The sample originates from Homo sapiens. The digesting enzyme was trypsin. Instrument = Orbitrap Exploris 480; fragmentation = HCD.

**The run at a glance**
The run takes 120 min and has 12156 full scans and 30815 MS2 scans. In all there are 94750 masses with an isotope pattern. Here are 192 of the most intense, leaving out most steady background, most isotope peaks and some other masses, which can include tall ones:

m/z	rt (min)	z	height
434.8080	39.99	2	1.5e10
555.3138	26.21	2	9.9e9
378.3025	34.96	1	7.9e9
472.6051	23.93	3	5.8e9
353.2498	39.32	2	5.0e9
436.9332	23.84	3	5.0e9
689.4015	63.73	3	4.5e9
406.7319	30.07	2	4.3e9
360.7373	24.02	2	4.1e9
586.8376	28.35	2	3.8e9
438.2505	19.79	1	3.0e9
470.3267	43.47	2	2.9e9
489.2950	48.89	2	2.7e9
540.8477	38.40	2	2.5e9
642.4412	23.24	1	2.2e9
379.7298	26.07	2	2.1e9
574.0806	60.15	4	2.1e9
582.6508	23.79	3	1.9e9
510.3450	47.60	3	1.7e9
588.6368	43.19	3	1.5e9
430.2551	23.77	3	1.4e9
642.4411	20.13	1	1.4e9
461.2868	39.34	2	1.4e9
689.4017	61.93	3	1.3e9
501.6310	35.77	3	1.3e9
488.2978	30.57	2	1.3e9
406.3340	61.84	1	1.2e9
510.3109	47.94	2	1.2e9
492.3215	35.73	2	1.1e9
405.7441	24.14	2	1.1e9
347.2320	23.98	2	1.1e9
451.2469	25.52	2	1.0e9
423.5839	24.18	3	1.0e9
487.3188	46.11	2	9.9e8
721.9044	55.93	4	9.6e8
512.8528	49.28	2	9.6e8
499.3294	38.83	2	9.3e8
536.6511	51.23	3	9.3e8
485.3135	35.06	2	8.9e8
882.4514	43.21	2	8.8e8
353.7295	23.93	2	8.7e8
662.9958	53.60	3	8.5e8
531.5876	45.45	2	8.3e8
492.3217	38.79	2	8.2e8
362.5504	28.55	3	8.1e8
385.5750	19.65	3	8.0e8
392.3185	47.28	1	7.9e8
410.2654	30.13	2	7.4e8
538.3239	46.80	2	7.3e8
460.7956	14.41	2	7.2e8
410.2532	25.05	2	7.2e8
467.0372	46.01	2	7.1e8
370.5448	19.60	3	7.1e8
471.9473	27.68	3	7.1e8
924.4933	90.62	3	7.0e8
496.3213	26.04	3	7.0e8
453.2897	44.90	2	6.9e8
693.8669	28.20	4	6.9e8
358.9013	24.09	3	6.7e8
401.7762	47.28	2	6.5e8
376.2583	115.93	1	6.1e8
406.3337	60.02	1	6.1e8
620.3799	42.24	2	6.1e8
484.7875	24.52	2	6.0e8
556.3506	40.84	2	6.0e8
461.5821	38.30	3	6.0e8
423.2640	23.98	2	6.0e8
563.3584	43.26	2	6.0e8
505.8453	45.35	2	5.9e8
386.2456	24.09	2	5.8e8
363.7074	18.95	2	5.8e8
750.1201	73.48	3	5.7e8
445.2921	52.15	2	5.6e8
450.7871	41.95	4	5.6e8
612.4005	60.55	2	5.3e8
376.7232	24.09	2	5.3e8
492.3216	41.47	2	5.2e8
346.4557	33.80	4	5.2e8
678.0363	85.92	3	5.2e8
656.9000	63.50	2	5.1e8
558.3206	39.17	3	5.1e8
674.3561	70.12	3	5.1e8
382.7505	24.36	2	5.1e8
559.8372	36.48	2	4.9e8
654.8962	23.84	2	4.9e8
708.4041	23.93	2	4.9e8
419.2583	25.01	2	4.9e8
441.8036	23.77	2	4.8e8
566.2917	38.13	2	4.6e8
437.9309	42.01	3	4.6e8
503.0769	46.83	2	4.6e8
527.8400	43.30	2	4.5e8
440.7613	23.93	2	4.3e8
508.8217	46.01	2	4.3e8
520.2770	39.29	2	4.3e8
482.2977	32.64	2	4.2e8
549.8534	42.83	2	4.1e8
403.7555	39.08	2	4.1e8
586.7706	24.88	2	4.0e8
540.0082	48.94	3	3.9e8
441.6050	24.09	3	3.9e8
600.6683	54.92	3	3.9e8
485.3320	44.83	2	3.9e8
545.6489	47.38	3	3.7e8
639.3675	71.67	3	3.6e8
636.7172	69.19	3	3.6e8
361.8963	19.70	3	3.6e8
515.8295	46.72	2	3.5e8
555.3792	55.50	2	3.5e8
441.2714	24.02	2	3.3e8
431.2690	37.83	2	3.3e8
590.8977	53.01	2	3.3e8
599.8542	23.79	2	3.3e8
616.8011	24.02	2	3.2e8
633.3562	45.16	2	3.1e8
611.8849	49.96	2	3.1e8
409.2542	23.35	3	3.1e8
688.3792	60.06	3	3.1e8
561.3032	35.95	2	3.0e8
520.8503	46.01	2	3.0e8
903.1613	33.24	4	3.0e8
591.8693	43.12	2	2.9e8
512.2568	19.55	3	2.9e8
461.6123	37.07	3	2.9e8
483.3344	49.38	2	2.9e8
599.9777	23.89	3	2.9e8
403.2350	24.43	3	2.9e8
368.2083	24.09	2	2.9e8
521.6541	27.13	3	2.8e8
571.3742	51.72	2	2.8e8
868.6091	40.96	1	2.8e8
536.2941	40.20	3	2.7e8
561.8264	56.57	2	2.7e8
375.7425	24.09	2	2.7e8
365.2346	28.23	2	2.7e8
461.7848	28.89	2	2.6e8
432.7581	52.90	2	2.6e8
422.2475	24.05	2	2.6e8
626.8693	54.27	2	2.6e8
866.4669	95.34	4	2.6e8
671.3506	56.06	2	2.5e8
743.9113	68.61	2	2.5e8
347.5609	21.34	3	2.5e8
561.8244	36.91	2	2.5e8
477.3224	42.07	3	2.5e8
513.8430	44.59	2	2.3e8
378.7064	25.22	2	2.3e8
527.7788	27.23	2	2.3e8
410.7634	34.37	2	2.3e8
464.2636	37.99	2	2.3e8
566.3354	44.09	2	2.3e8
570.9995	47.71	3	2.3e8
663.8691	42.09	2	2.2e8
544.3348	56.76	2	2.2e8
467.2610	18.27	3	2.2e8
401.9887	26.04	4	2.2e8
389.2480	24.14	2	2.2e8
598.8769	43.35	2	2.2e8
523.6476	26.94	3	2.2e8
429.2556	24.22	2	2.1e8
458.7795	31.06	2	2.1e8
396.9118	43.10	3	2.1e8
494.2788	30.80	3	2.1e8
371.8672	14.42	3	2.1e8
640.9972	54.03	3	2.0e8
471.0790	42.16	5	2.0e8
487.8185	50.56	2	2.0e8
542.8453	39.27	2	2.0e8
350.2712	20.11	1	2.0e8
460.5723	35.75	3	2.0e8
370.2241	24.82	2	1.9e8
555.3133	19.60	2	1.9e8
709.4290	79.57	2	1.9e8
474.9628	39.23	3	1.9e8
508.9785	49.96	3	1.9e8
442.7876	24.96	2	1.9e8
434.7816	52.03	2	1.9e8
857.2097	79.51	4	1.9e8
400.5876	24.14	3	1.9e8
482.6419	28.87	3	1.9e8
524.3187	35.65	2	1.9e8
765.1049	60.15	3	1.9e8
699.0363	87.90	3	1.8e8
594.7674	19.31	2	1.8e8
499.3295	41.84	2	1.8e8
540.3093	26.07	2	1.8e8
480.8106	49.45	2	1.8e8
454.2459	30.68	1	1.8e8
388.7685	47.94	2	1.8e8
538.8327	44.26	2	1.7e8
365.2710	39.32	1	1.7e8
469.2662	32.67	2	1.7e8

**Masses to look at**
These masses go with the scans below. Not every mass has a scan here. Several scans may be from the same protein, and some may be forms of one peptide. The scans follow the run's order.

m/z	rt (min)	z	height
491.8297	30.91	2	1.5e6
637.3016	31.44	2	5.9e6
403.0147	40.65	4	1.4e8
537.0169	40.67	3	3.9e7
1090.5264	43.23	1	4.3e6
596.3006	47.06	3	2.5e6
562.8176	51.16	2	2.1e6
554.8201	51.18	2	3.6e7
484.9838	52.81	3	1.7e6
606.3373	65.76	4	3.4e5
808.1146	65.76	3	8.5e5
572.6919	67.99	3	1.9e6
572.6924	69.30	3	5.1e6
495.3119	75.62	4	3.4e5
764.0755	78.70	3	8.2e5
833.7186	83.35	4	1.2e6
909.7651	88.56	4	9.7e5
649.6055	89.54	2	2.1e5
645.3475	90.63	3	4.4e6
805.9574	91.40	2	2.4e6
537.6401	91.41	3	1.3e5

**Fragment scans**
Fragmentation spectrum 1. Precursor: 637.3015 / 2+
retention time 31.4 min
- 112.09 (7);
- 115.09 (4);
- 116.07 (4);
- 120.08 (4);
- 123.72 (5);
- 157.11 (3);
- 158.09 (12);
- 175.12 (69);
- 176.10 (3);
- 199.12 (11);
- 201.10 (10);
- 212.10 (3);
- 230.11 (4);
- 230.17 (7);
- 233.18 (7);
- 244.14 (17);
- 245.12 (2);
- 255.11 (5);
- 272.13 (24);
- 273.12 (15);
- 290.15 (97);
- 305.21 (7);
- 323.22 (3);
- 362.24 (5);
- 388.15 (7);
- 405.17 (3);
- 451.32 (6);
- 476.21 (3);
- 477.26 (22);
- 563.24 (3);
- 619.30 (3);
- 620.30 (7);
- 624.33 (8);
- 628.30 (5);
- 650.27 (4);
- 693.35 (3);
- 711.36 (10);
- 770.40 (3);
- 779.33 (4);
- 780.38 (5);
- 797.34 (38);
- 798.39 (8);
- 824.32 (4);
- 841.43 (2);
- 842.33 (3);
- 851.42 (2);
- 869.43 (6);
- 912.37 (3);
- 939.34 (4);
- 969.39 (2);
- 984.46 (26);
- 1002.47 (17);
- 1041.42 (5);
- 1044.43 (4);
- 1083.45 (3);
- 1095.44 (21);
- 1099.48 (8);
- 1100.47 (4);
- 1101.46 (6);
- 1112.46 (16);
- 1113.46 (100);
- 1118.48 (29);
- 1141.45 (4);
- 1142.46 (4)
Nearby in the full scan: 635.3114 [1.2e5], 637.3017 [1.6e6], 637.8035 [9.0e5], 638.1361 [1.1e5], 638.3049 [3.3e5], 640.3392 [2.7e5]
Matches:
1) (tmtpro)-GDFSSAN(deam)N(deam)R (almost certain)
Protein: Fibrinogen alpha chain (FGA, P02671)
Annotated peaks: R-NH3 immonium (112.09), F immonium (120.08), y1-H2O (157.11), y1-NH3 (158.09), y1 (175.12), y2-H2O (272.13), y2-NH3 (273.12), y2 (290.15), whole tag (305.21), b1 (362.24), y3-NH3 (388.15), y3 (405.17), y4 (476.21), b2 (477.26), y5 (563.24), b3 (624.33), p-H2O^2 (628.30), y6 (650.27), b4-H2O (693.35), b4 (711.36), a5 (770.40), y7-H2O (779.33), b5-H2O (780.38), y7 (797.34), b5 (798.39), a6 (841.43), b6-H2O (851.42), b6 (869.43), y8 (912.37), b7 (984.46), b8 (1099.48)

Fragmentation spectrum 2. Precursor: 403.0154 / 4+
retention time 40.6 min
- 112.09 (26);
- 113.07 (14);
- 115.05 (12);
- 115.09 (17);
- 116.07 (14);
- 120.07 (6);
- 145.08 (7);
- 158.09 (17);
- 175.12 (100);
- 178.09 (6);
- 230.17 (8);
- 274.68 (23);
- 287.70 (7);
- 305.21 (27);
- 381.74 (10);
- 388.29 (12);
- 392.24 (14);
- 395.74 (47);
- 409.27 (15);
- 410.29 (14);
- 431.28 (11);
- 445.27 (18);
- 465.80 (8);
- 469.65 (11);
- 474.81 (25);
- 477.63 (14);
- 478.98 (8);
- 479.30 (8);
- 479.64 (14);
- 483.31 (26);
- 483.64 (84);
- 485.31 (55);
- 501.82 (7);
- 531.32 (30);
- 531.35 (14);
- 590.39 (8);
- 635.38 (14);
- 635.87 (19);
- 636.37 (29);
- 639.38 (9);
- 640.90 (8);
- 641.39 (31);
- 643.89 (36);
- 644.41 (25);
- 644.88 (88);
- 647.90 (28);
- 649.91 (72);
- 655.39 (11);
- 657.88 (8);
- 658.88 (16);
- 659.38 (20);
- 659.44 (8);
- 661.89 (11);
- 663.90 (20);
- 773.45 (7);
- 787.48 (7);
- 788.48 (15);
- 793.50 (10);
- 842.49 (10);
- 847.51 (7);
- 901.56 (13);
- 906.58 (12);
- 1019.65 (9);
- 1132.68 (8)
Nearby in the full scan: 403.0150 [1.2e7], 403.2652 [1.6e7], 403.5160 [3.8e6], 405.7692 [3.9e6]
Matches:
1) (tmtpro)-SRIEVLK(tmtpro)R (almost certain)
Protein: Fibrinogen alpha chain (FGA, P02671)
Annotated peaks: R-NH3 immonium (112.09), y1-NH3 (158.09), y1 (175.12), b2^2 (274.68), whole tag (305.21), b1 (392.24), b4^2 (395.74), y4^2 (410.29), b5^2 (445.27), y5-H2O^2 (465.80), y5^2 (474.81), b7^3 (478.98), b6^2 (501.82), b2-NH3 (531.32), y6^2 (531.35), y2-NH3 (590.39), b3-NH3 (644.41), b4-NH3 (773.45)

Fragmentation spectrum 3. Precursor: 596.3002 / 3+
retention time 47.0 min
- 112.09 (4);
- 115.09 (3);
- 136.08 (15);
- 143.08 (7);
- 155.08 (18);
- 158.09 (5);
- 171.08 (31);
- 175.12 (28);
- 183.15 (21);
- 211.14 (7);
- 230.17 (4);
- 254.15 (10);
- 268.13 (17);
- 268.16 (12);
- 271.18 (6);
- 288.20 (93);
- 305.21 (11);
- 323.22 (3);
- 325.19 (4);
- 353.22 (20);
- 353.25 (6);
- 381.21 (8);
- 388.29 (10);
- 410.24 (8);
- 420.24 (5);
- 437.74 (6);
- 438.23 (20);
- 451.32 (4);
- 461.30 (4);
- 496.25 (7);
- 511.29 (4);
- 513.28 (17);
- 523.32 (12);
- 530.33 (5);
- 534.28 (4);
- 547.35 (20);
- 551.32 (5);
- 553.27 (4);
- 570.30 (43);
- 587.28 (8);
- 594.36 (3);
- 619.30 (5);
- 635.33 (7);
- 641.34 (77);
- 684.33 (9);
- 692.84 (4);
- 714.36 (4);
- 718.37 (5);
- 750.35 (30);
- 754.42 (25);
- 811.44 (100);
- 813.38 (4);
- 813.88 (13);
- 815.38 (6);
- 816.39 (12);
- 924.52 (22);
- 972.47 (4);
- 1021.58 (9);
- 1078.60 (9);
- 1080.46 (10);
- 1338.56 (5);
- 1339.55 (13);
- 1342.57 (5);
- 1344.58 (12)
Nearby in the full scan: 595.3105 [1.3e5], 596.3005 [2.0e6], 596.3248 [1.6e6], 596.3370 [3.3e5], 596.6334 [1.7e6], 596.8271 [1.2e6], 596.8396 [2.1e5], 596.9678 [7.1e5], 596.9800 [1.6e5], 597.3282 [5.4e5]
Matches:
1) (tmtpro)-DNTYN(deam)RVSEDLR (almost certain)
Protein: Fibrinogen alpha chain (FGA, P02671)
Annotated peaks: R-NH3 immonium (112.09), Y immonium (136.08), y1-NH3 (158.09), y1 (175.12), y2-NH3 (271.18), y2 (288.20), whole tag (305.21), b1 (420.24), y7^2 (437.74), b2 (534.28), y5 (619.30), b3 (635.33), y11^2 (684.33), b9^2 (692.84), y6 (718.37), b10^2 (750.35), y8-NH3 (972.47)

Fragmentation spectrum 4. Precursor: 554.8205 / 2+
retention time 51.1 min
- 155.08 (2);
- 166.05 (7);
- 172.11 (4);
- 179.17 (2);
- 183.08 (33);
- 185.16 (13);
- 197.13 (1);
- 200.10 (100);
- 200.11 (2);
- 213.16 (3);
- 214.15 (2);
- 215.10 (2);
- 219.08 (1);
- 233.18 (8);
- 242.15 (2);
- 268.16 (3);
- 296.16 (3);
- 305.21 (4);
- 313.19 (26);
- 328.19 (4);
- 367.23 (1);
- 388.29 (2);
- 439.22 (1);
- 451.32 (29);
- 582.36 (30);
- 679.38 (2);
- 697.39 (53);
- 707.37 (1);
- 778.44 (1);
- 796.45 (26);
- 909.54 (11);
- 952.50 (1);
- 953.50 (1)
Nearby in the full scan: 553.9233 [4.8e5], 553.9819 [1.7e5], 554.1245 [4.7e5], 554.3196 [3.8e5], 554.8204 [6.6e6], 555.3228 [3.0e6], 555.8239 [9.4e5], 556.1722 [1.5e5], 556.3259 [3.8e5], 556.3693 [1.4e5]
Matches:
1) AQLVDMK(tmtpro) (almost certain)
Protein: Fibrinogen alpha chain (FGA, P02671)
Annotated peaks: a2 (172.11), b2-NH3 (183.08), LV-CO internal (185.16), b2 (200.10), LV internal (213.16), QL-CO internal (214.15), VD internal (215.10), QL internal (242.15), b3-NH3 (296.16), whole tag (305.21), b3 (313.19), LVD internal (328.19), y1 (451.32), y2 (582.36), y3-H2O (679.38), y3 (697.39), y4-H2O (778.44), y4 (796.45), y5 (909.54)

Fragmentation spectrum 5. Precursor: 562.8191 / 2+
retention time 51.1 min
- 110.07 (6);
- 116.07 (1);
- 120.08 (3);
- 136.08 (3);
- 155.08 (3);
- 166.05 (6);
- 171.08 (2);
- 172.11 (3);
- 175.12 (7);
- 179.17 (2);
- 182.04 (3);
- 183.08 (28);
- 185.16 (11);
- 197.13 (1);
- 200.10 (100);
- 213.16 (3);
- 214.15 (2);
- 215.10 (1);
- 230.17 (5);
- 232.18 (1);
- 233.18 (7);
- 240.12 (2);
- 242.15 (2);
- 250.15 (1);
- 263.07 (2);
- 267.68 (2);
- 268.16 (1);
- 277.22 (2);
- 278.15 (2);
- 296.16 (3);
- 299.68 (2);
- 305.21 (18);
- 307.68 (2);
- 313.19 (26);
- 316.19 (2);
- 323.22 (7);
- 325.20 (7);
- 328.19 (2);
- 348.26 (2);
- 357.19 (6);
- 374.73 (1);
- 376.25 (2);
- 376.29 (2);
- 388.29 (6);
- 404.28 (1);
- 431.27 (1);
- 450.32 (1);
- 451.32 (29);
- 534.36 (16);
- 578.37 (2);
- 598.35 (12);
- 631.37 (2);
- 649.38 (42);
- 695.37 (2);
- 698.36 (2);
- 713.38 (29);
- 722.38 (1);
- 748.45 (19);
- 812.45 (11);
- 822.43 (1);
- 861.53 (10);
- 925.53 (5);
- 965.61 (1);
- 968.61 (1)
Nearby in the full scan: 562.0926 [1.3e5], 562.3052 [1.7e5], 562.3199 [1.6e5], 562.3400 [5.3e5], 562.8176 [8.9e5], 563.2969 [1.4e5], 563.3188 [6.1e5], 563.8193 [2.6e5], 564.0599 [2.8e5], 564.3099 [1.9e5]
Compared with scan 4, this peptide measures about 16.00 Da heavier. The peaks in common include scan 4's b2, b3 and y1. Shifted by that mass: that scan's y2 to 598.35, y3 to 713.38, y4 to 812.45, y5 to 925.53.
Matches:
1) AQLVDM(ox)K(tmtpro) (almost certain)
Protein: Fibrinogen alpha chain (FGA, P02671)
Annotated peaks: a2 (172.11), b2-NH3 (183.08), LV-CO internal (185.16), b2 (200.10), LV internal (213.16), QL-CO internal (214.15), VD internal (215.10), QL internal (242.15), DM(ox) internal (263.07), b3-NH3 (296.16), whole tag (305.21), b3 (313.19), LVD internal (328.19), y1 (451.32), y2-CH4SO (534.36), y2 (598.35), y3-CH4SO (649.38), y3-H2O (695.37), y3 (713.38), y4-CH4SO (748.45), y4 (812.45), y5-CH4SO (861.53), y5 (925.53)

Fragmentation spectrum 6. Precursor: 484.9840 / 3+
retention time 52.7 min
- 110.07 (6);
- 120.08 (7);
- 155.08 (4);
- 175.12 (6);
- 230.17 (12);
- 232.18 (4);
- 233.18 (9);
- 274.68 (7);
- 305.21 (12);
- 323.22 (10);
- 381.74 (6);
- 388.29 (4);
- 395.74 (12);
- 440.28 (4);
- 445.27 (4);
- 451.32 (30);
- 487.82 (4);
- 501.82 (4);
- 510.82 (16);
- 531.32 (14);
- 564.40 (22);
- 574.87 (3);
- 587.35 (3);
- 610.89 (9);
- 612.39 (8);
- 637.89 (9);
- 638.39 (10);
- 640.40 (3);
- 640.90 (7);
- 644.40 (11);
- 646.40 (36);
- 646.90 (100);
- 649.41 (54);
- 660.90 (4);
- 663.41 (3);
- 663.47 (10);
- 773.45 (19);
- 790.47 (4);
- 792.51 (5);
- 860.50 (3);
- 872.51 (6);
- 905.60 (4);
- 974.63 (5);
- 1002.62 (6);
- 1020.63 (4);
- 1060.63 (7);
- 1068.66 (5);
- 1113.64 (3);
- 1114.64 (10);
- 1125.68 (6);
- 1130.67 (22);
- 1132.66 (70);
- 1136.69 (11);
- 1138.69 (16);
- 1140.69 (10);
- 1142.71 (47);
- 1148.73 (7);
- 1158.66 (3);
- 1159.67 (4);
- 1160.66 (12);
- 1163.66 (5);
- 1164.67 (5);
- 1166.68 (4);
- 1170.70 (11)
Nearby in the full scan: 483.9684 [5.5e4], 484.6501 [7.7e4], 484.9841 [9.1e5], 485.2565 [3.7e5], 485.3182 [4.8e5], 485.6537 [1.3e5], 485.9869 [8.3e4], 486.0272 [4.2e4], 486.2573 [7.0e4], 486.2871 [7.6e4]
Against scan 2, the neutral mass is about 156.10 Da lighter. Shared peaks include scan 2's b2^2, b4^2, b5^2 and b6^2.
Matches:
1) (tmtpro)-SRIEVLK(tmtpro) (almost certain)
Protein: Fibrinogen alpha chain (FGA, P02671)
Annotated peaks: b2^2 (274.68), whole tag (305.21), b4^2 (395.74), b5^2 (445.27), y1 (451.32), b6^2 (501.82), b2-NH3 (531.32), y2 (564.40), b3-NH3 (644.40), y3 (663.47), b4-NH3 (773.45), b4 (790.47), y4 (792.51), b5-NH3 (872.51), y5 (905.60), a6 (974.63), b6 (1002.62)

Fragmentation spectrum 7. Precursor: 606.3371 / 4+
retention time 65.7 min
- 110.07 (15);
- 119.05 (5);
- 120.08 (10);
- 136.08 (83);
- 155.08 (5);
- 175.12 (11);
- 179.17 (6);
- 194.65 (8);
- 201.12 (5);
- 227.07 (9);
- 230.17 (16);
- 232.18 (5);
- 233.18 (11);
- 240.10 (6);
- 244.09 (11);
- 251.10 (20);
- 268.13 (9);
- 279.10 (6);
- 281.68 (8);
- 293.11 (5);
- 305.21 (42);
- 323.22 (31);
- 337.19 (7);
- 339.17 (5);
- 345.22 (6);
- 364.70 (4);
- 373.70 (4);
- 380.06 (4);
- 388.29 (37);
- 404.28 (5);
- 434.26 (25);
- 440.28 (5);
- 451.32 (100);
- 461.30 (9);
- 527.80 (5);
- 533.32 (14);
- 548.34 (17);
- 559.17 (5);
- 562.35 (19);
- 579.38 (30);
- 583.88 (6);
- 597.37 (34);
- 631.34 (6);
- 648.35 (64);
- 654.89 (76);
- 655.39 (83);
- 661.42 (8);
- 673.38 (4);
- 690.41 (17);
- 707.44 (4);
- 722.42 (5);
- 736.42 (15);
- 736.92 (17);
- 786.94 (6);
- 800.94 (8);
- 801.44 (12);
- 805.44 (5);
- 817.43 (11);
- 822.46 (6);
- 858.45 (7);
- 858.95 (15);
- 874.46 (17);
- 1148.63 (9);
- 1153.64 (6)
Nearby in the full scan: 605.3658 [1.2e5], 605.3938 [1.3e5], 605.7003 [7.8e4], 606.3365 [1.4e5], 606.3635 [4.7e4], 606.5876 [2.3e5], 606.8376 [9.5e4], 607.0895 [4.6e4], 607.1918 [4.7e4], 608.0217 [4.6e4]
Matches:
1) (tmtpro)-EVDLK(tmtpro)DYEDQQK(tmtpro) (almost certain)
Protein: Fibrinogen alpha chain (FGA, P02671)
Annotated peaks: Y immonium (136.08), DQ internal (244.09), DY-CO internal (251.10), DY internal (279.10), y2-NH3^2 (281.68), YE internal (293.11), whole tag (305.21), b1 (434.26), y1 (451.32), b2 (533.32), K(tmtpro)D internal (548.34), y2-NH3 (562.35), y2 (579.38), b5^2 (597.37), b3 (648.35), b6^2 (654.89), b6^2 iso1 (655.39), DLK(tmtpro) internal (661.42), y3-NH3 (690.41), y3 (707.44), b7^2 (736.42), b7^2 iso1 (736.92), b8^2 (800.94), b8^2 iso1 (801.44), y4-NH3 (805.44), y4 (822.46), b9^2 (858.45), b9^2 iso1 (858.95)

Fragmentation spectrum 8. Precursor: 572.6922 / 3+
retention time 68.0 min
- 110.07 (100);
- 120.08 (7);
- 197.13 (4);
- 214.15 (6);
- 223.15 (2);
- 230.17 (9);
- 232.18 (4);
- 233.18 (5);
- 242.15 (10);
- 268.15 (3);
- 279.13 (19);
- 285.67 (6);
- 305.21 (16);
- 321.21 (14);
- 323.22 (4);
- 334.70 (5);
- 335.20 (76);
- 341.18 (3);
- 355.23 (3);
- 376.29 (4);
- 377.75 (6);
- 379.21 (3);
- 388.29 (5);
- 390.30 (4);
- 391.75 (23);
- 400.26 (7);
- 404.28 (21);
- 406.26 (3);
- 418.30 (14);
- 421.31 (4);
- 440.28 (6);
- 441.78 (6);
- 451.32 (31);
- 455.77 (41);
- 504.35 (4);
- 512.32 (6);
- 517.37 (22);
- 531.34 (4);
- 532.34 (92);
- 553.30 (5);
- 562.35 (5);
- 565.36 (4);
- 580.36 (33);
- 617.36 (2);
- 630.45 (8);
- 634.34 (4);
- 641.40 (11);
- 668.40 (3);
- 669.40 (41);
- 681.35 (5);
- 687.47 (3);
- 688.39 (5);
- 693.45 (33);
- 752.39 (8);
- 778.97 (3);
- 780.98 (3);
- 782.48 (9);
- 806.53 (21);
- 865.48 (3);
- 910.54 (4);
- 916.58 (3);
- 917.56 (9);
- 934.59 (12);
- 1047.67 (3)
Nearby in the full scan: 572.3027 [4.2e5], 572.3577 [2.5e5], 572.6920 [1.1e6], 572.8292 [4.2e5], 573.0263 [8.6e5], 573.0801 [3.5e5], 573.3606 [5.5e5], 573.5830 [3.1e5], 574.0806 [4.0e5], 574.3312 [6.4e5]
Matches:
1) (tmtpro)-VQHIQLLQ(deam)K(tmtpro) (almost certain)
Protein: Fibrinogen alpha chain (FGA, P02671)
Annotated peaks: H immonium (110.07), IQ-CO internal (214.15), IQ internal (242.15), whole tag (305.21), b3^2 (335.20), IQL internal (355.23), a1 (376.29), QHI internal (379.21), b4^2 (391.75), b1 (404.28), y1 (451.32), b5^2 (455.77), a2 (504.35), b6^2 (512.32), b2 (532.34), y2-H2O (562.35), y2 (580.36), a3 (641.40), b3 (669.40), y3 (693.45), b4 (782.48), y4 (806.53), b5 (910.54), y5-NH3 (917.56), y5 (934.59), y6 (1047.67)

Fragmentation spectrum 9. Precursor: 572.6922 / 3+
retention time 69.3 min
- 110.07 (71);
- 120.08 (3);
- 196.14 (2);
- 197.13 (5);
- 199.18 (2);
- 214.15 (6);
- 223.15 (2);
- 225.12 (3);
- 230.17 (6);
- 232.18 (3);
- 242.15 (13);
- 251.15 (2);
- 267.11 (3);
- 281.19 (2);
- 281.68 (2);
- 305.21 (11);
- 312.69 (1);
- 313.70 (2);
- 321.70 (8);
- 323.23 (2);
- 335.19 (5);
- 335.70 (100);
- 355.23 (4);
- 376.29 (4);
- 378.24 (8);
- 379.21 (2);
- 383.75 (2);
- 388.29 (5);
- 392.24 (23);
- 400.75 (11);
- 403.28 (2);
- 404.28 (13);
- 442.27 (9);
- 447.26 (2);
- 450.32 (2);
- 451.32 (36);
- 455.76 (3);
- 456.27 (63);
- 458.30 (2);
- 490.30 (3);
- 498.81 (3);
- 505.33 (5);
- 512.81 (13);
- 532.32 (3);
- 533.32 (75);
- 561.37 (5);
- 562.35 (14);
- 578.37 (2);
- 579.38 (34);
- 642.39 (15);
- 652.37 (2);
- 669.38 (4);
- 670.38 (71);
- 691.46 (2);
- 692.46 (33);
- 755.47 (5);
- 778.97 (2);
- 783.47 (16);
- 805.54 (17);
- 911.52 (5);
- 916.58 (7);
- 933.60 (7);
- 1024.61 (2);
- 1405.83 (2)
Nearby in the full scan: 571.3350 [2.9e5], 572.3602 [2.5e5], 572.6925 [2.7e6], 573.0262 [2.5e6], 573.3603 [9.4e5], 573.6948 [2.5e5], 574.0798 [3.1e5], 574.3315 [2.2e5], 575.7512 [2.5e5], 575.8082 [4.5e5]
Matches:
1) (tmtpro)-VQ(deam)HIQLLQK(tmtpro) (almost certain)
Protein: Fibrinogen alpha chain (FGA, P02671)
Annotated peaks: H immonium (110.07), IQ-CO internal (214.15), HI-CO internal (223.15), IQ internal (242.15), HI internal (251.15), Q(deam)H internal (267.11), y2-NH3^2 (281.68), whole tag (305.21), b3^2 (335.70), IQL internal (355.23), a1 (376.29), HIQ internal (379.21), b4^2 (392.24), y4^2 (403.28), b1 (404.28), b5-H2O^2 (447.26), y1 (451.32), b5^2 (456.27), a2 (505.33), b6^2 (512.81), b2 (533.32), y2-H2O (561.37), y2-NH3 (562.35), y2 (579.38), a3 (642.39), b3-H2O (652.37), b3 (670.38), y3 (692.46), a4 (755.47), b4 (783.47), y4 (805.54), b5 (911.52), y5-NH3 (916.58), y5 (933.60), b6 (1024.61)

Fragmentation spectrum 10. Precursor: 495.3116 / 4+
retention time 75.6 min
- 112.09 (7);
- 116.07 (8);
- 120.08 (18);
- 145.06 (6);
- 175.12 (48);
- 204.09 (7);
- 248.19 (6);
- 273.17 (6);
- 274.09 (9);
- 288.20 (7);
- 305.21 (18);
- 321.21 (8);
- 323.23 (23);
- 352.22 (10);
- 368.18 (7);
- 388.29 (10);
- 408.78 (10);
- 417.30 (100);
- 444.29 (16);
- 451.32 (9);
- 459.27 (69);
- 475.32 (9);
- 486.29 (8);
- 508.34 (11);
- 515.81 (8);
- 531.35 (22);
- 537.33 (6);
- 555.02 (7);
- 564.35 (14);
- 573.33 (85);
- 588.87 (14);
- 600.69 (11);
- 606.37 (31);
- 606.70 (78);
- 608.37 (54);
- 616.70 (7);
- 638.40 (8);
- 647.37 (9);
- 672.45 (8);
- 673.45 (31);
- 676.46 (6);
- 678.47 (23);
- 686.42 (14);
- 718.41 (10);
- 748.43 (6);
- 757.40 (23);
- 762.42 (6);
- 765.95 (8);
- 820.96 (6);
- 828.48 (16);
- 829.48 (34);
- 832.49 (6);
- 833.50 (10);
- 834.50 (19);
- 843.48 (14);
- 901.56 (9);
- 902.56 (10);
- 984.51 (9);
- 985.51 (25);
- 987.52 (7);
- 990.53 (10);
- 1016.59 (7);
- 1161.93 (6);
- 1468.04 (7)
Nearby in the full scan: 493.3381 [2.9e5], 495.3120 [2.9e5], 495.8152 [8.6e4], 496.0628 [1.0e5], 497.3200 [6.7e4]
Matches:
1) (tmtpro)-RLEVDIDIK(tmtpro)IR (almost certain)
Protein: Fibrinogen alpha chain (FGA, P02671)
Annotated peaks: R-NH3 immonium (112.09), y1 (175.12), y2 (288.20), whole tag (305.21), b3^2 (352.22), y4-NH3^2 (408.78), y4^2 (417.30), b5^2 (459.27), b6^2 (515.81), y6^2 (531.35), b9^3 (564.35), b7^2 (573.33), y7^2 (588.87), y8^2 (638.40), b3-NH3 (686.42), b10^2 (902.56)

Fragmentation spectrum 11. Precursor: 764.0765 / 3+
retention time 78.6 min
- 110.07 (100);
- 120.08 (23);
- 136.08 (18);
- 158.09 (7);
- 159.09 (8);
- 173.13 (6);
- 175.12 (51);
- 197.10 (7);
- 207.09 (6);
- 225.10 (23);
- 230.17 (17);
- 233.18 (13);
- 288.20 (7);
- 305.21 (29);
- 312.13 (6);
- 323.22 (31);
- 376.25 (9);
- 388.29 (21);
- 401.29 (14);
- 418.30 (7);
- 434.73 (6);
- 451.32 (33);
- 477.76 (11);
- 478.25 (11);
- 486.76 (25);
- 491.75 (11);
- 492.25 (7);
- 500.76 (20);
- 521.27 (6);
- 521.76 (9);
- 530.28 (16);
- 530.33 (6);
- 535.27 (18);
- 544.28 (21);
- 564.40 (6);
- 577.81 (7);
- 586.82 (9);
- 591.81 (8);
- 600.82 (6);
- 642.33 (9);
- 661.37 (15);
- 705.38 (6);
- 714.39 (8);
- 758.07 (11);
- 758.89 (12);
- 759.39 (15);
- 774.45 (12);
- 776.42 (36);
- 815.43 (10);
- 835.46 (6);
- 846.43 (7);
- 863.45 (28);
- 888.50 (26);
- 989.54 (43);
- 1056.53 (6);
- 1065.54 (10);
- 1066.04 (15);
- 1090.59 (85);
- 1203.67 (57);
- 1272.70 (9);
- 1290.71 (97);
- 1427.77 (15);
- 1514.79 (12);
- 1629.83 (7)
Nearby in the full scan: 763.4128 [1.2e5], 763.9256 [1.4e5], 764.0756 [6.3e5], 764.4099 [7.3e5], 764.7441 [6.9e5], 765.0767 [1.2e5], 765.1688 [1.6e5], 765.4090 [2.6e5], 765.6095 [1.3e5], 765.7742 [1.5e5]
Matches:
1) NNK(tmtpro)DSHSLTTNIMEILR (almost certain)
Protein: Fibrinogen alpha chain (FGA, P02671)
Annotated peaks: H immonium (110.07), y1-NH3 (158.09), y1 (175.12), SH-CO internal (197.10), SH-H2O internal (207.09), SH internal (225.10), y2 (288.20), whole tag (305.21), SHS internal (312.13), y3 (401.29), y8-NH3^2 (486.76), b6-H2O^2 (491.75), b6-NH3^2 (492.25), b6^2 (500.76), y4 (530.33), b7-H2O^2 (535.27), b7^2 (544.28), b8-H2O^2 (591.81), b8^2 (600.82), b9-H2O^2 (642.33), y5 (661.37), y12-H2O^2 (705.38), y12^2 (714.39), p-H2O^3 (758.07), b11^2 (758.89), b4-NH3 (759.39), y6 (774.45), b4 (776.42), b12^2 (815.43), a5 (835.46), b5-NH3 (846.43), b5 (863.45), y7 (888.50), y8 (989.54), y9 (1090.59), y10 (1203.67), y11-H2O (1272.70), y11 (1290.71), y12 (1427.77), y13 (1514.79)

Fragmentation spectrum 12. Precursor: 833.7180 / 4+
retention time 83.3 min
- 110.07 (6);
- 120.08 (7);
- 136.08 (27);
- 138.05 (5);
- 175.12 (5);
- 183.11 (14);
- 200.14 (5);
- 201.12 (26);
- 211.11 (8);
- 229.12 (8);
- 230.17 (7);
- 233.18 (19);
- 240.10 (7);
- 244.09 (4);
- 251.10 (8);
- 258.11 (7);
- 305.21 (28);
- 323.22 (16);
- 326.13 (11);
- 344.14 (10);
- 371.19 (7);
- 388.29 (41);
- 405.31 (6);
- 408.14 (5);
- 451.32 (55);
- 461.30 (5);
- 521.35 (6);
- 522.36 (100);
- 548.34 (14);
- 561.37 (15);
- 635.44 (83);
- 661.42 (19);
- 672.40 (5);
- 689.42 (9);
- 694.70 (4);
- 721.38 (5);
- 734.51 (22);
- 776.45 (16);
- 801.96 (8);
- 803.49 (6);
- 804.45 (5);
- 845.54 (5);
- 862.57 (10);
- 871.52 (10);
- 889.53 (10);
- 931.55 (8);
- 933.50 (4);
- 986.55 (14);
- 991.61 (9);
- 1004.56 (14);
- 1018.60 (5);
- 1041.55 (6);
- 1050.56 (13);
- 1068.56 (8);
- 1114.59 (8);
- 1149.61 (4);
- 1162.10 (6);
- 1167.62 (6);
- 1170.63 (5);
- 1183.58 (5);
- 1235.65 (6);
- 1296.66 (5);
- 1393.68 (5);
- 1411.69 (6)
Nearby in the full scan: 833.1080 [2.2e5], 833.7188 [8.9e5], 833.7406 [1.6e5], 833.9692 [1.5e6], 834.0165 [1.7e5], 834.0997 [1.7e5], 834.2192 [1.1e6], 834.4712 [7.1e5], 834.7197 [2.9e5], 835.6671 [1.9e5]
Matches:
1) EVDLK(tmtpro)DYEDQQK(tmtpro)QLEQVIAK(tmtpro) (almost certain)
Protein: Fibrinogen alpha chain (FGA, P02671)
Annotated peaks: Y immonium (136.08), a2 (201.12), b2-H2O (211.11), b2 (229.12), EQ-H2O internal (240.10), DQ internal (244.09), EQ internal (258.11), whole tag (305.21), b3-H2O (326.13), b3 (344.14), QLE internal (371.19), DYE internal (408.14), y1 (451.32), y2 (522.36), K(tmtpro)D internal (548.34), QK(tmtpro) internal (561.37), y3 (635.44), DLK(tmtpro) internal (661.42), QQK(tmtpro) internal (689.42), y4 (734.51), DLK(tmtpro)D internal (776.45), K(tmtpro)QLE internal (803.49), DQQK(tmtpro) internal (804.45), y5-NH3 (845.54), y5 (862.57), b5-H2O (871.52), b5 (889.53), b6-H2O (986.55), y6 (991.61), b6 (1004.56), y12^2 (1018.60), b12-H2O^2 (1041.55), b12^2 (1050.56), b13^2 (1114.59), b7-H2O (1149.61), b7 (1167.62), b15^2 (1235.65), b8 (1296.66), b9-H2O (1393.68), b9 (1411.69)

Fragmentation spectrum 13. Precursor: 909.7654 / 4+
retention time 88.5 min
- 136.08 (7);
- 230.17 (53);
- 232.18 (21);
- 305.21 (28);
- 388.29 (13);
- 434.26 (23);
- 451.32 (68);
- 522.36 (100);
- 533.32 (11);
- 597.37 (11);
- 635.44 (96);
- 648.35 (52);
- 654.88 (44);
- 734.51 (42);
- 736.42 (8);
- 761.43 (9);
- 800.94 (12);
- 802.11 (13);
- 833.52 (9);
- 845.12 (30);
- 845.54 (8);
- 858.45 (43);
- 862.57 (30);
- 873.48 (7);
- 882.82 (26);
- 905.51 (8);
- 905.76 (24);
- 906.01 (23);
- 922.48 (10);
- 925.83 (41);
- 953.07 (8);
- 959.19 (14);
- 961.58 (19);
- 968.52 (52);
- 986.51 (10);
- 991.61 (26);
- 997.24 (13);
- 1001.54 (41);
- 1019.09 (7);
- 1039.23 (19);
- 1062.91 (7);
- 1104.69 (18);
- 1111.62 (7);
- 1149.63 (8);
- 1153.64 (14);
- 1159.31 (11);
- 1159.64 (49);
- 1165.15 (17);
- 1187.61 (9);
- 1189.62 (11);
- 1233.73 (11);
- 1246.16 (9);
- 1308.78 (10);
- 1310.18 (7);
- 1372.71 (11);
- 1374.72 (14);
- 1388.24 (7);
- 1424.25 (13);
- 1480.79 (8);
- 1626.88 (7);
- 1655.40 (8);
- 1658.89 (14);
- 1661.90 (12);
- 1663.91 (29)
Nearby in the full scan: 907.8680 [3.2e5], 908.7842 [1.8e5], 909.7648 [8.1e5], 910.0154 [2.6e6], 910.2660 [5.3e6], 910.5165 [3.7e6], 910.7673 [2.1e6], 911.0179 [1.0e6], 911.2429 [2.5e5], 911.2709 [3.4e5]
Compared with scan 12, this peptide measures about 304.19 Da heavier. The peaks in common include scan 12's y1, y2, y3, y4, y5 and y6.
Matches:
1) (tmtpro)-EVDLK(tmtpro)DYEDQQK(tmtpro)QLEQVIAK(tmtpro) (almost certain)
Protein: Fibrinogen alpha chain (FGA, P02671)
Annotated peaks: Y immonium (136.08), whole tag (305.21), b1 (434.26), y1 (451.32), y2 (522.36), b2 (533.32), b5^2 (597.37), y3 (635.44), b3 (648.35), b6^2 (654.88), y4 (734.51), b7^2 (736.42), b4 (761.43), b8^2 (800.94), b12^3 (802.11), y5-NH3 (845.54), b9^2 (858.45), y5 (862.57), p-NH3^4 (905.51), p-NH3^4 iso1 (905.76), p-NH3^4 iso2 (906.01), b10^2 (922.48), b11^2 (986.51), y6 (991.61), y7 (1104.69)

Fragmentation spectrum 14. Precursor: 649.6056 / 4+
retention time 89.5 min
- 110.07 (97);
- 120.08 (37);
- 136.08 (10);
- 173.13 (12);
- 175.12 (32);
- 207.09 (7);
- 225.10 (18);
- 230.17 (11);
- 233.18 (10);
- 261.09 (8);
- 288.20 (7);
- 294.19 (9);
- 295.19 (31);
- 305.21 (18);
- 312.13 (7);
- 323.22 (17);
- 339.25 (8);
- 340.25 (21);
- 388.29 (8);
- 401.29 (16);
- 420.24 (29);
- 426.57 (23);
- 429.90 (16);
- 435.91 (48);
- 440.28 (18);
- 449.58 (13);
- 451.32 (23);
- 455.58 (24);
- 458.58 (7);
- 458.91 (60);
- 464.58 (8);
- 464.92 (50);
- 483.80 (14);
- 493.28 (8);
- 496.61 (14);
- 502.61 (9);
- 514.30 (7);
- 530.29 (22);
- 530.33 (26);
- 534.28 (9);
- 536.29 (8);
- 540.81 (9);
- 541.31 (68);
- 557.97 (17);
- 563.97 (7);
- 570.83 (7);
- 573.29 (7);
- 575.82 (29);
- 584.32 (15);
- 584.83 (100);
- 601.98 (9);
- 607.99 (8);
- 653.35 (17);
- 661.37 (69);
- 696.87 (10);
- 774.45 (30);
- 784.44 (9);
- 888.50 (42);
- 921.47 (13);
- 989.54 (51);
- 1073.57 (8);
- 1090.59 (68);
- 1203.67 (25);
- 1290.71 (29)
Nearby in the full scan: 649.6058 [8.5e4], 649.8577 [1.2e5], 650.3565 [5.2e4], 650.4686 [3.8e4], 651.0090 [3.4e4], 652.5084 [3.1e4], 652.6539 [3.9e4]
Compared with scan 11, the neutral mass is about 305.19 Da heavier. Recurring here: scan 11's y4, y5, y6, y7, y8, y9, y10 and y11. Shifted by that mass, divided by the ion's charge: that scan's b6^2 to 653.35, b7^2 to 696.87.
Matches:
1) (tmtpro)-N(deam)NK(tmtpro)DSHSLTTNIMEILR (highly likely)
2) (tmtpro)-NN(deam)K(tmtpro)DSHSLTTNIMEILR (less likely)
Protein: Fibrinogen alpha chain (FGA, P02671)
Annotated peaks (top candidate): H immonium (110.07), y1 (175.12), SH-H2O internal (207.09), SH internal (225.10), ME internal (261.09), y2 (288.20), whole tag (305.21), SHS internal (312.13), y3 (401.29), b1 (420.24), b6^3 (435.91), b7^3 (464.92), b3^2 (483.80), b8^3 (502.61), y4 (530.33), b2 (534.28), b9^3 (536.29), b4^2 (541.31), b5-H2O^2 (575.82), b5^2 (584.83), b11^3 (607.99), b6^2 (653.35), y5 (661.37), b7^2 (696.87), y6 (774.45), y7 (888.50), y8 (989.54), y9-NH3 (1073.57), y9 (1090.59), y10 (1203.67), y11 (1290.71)

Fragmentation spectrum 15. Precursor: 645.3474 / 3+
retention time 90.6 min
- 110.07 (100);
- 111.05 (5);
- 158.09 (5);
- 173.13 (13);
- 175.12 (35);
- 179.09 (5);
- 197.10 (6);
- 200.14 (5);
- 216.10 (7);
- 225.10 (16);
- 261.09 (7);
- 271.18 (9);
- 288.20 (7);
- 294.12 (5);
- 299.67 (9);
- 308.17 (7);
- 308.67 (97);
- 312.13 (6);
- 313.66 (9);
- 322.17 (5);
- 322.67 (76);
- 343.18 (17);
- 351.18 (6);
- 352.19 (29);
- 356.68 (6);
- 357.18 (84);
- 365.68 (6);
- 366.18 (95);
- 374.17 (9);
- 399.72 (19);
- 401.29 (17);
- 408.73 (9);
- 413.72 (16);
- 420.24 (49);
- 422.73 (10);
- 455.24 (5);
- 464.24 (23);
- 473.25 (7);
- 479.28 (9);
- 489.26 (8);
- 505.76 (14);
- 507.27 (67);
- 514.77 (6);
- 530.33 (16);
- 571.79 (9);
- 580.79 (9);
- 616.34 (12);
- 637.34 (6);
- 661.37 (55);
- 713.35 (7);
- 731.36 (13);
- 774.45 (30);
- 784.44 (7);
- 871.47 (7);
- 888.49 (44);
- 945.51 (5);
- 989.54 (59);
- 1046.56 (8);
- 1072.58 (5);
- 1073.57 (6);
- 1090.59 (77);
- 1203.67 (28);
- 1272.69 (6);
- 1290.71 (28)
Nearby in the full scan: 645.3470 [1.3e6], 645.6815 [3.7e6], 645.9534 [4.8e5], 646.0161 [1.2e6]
Compared with scan 11, this peptide measures about 356.19 Da lighter. Shared peaks include that scan's y4, y5, y6, y7, y8, y9, y10 and y11. Shifted by that mass, divided by the ion's charge: scan 11's b4 to 420.24 (b1 here), b5 to 507.27 (b2 here), b6^2 to 322.67 (b3^2 here), b7^2 to 366.18 (b4^2 here), b8^2 to 422.73 (b5^2 here).
Matches:
1) (tmtpro)-DSHSLTTNIMEILR (almost certain)
Protein: Fibrinogen alpha chain (FGA, P02671)
Annotated peaks: H immonium (110.07), y1-NH3 (158.09), y1 (175.12), SH-CO internal (197.10), TN internal (216.10), SH internal (225.10), ME internal (261.09), y2-NH3 (271.18), y2 (288.20), SHS-H2O internal (294.12), SHS internal (312.13), b3-H2O^2 (313.66), b3^2 (322.67), b4-H2O^2 (357.18), b4^2 (366.18), IME internal (374.17), y3 (401.29), b5-H2O^2 (413.72), b1 (420.24), b5^2 (422.73), b6-H2O^2 (464.24), b6^2 (473.25), a2 (479.28), b2-H2O (489.26), b2 (507.27), b7-H2O^2 (514.77), y4 (530.33), b8-H2O^2 (571.79), b8^2 (580.79), a3 (616.34), b9^2 (637.34), y5 (661.37), b4-H2O (713.35), b4 (731.36), y6 (774.45), y7-NH3 (871.47), y7 (888.49), y8 (989.54), y9-H2O (1072.58), y9-NH3 (1073.57), y9 (1090.59), y10 (1203.67), y11-H2O (1272.69), y11 (1290.71)

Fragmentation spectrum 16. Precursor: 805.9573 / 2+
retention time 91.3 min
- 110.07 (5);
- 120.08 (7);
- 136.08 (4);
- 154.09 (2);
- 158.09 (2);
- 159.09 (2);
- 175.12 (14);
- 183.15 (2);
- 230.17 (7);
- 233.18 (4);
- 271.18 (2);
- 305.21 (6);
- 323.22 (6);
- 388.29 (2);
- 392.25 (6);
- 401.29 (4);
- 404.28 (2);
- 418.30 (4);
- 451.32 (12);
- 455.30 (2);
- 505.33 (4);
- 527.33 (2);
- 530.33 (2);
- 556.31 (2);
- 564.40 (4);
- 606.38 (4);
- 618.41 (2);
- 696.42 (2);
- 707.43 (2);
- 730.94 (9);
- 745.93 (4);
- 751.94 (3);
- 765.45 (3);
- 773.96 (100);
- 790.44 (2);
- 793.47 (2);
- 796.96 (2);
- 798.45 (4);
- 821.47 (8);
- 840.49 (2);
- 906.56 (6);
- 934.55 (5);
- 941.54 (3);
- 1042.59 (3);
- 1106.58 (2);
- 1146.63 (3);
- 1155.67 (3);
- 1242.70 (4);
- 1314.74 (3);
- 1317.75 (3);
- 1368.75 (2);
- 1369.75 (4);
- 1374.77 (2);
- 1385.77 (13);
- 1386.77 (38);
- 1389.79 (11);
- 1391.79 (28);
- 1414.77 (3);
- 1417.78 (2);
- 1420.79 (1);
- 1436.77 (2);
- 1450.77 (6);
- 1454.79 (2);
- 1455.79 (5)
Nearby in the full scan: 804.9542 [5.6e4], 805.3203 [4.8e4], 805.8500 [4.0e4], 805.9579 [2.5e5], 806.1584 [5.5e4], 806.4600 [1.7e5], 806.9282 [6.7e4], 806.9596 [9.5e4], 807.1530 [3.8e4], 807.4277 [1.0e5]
Against scan 15, the neutral mass is about 323.12 Da lighter. Shared peaks include scan 15's y1, y3 and y4.
Matches:
1) (tmtpro)-SLTTNIM(ox)EILR (highly likely)
Protein: Fibrinogen alpha chain (FGA, P02671)
Annotated peaks: y1-NH3 (158.09), y1 (175.12), y2-NH3 (271.18), whole tag (305.21), b1 (392.25), y3 (401.29), b2 (505.33), y4 (530.33), b3 (606.38), b4 (707.43), p-CH4SO^2 (773.96), y6 (790.44), a5 (793.47), p-H2O^2 (796.96), b5 (821.47), y7-CH4SO (840.49), a6 (906.56), b6 (934.55), y8-CH4SO (941.54), y9-CH4SO (1042.59), y9 (1106.58), b8-CH4SO (1146.63), y10-CH4SO (1155.67)

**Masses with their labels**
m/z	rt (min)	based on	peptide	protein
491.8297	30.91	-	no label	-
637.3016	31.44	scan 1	(tmtpro)-GDFSSAN(deam)N(deam)R	FGA
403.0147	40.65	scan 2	(tmtpro)-SRIEVLK(tmtpro)R	FGA
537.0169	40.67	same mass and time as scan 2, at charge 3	(tmtpro)-SRIEVLK(tmtpro)R	FGA
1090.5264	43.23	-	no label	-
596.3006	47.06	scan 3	(tmtpro)-DNTYN(deam)RVSEDLR	FGA
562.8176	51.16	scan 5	AQLVDM(ox)K(tmtpro)	FGA
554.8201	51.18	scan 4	AQLVDMK(tmtpro)	FGA
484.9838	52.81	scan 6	(tmtpro)-SRIEVLK(tmtpro)	FGA
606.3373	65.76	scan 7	(tmtpro)-EVDLK(tmtpro)DYEDQQK(tmtpro)	FGA
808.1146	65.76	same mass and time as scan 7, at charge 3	(tmtpro)-EVDLK(tmtpro)DYEDQQK(tmtpro)	FGA
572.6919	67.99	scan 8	(tmtpro)-VQHIQLLQ(deam)K(tmtpro)	FGA
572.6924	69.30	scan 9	(tmtpro)-VQ(deam)HIQLLQK(tmtpro)	FGA
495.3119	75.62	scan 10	(tmtpro)-RLEVDIDIK(tmtpro)IR	FGA
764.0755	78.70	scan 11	NNK(tmtpro)DSHSLTTNIMEILR	FGA
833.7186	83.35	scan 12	EVDLK(tmtpro)DYEDQQK(tmtpro)QLEQVIAK(tmtpro)	FGA
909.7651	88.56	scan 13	(tmtpro)-EVDLK(tmtpro)DYEDQQK(tmtpro)QLEQVIAK(tmtpro)	FGA
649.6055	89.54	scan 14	(tmtpro)-N(deam)NK(tmtpro)DSHSLTTNIMEILR (site uncertain)	FGA
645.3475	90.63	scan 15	(tmtpro)-DSHSLTTNIMEILR	FGA
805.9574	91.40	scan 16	(tmtpro)-SLTTNIM(ox)EILR	FGA
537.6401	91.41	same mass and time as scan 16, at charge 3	(tmtpro)-SLTTNIM(ox)EILR	FGA

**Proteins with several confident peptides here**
- Scans 1, 2, 3, 4, 5, 6, 7, 8, 9, 10, 11, 12, 13, 14, 15 and 16: 12 peptides of Fibrinogen alpha chain (FGA, P02671). These scans cover residues 98-143, 149-157, 161-178 and 191-210 of its 866 residues.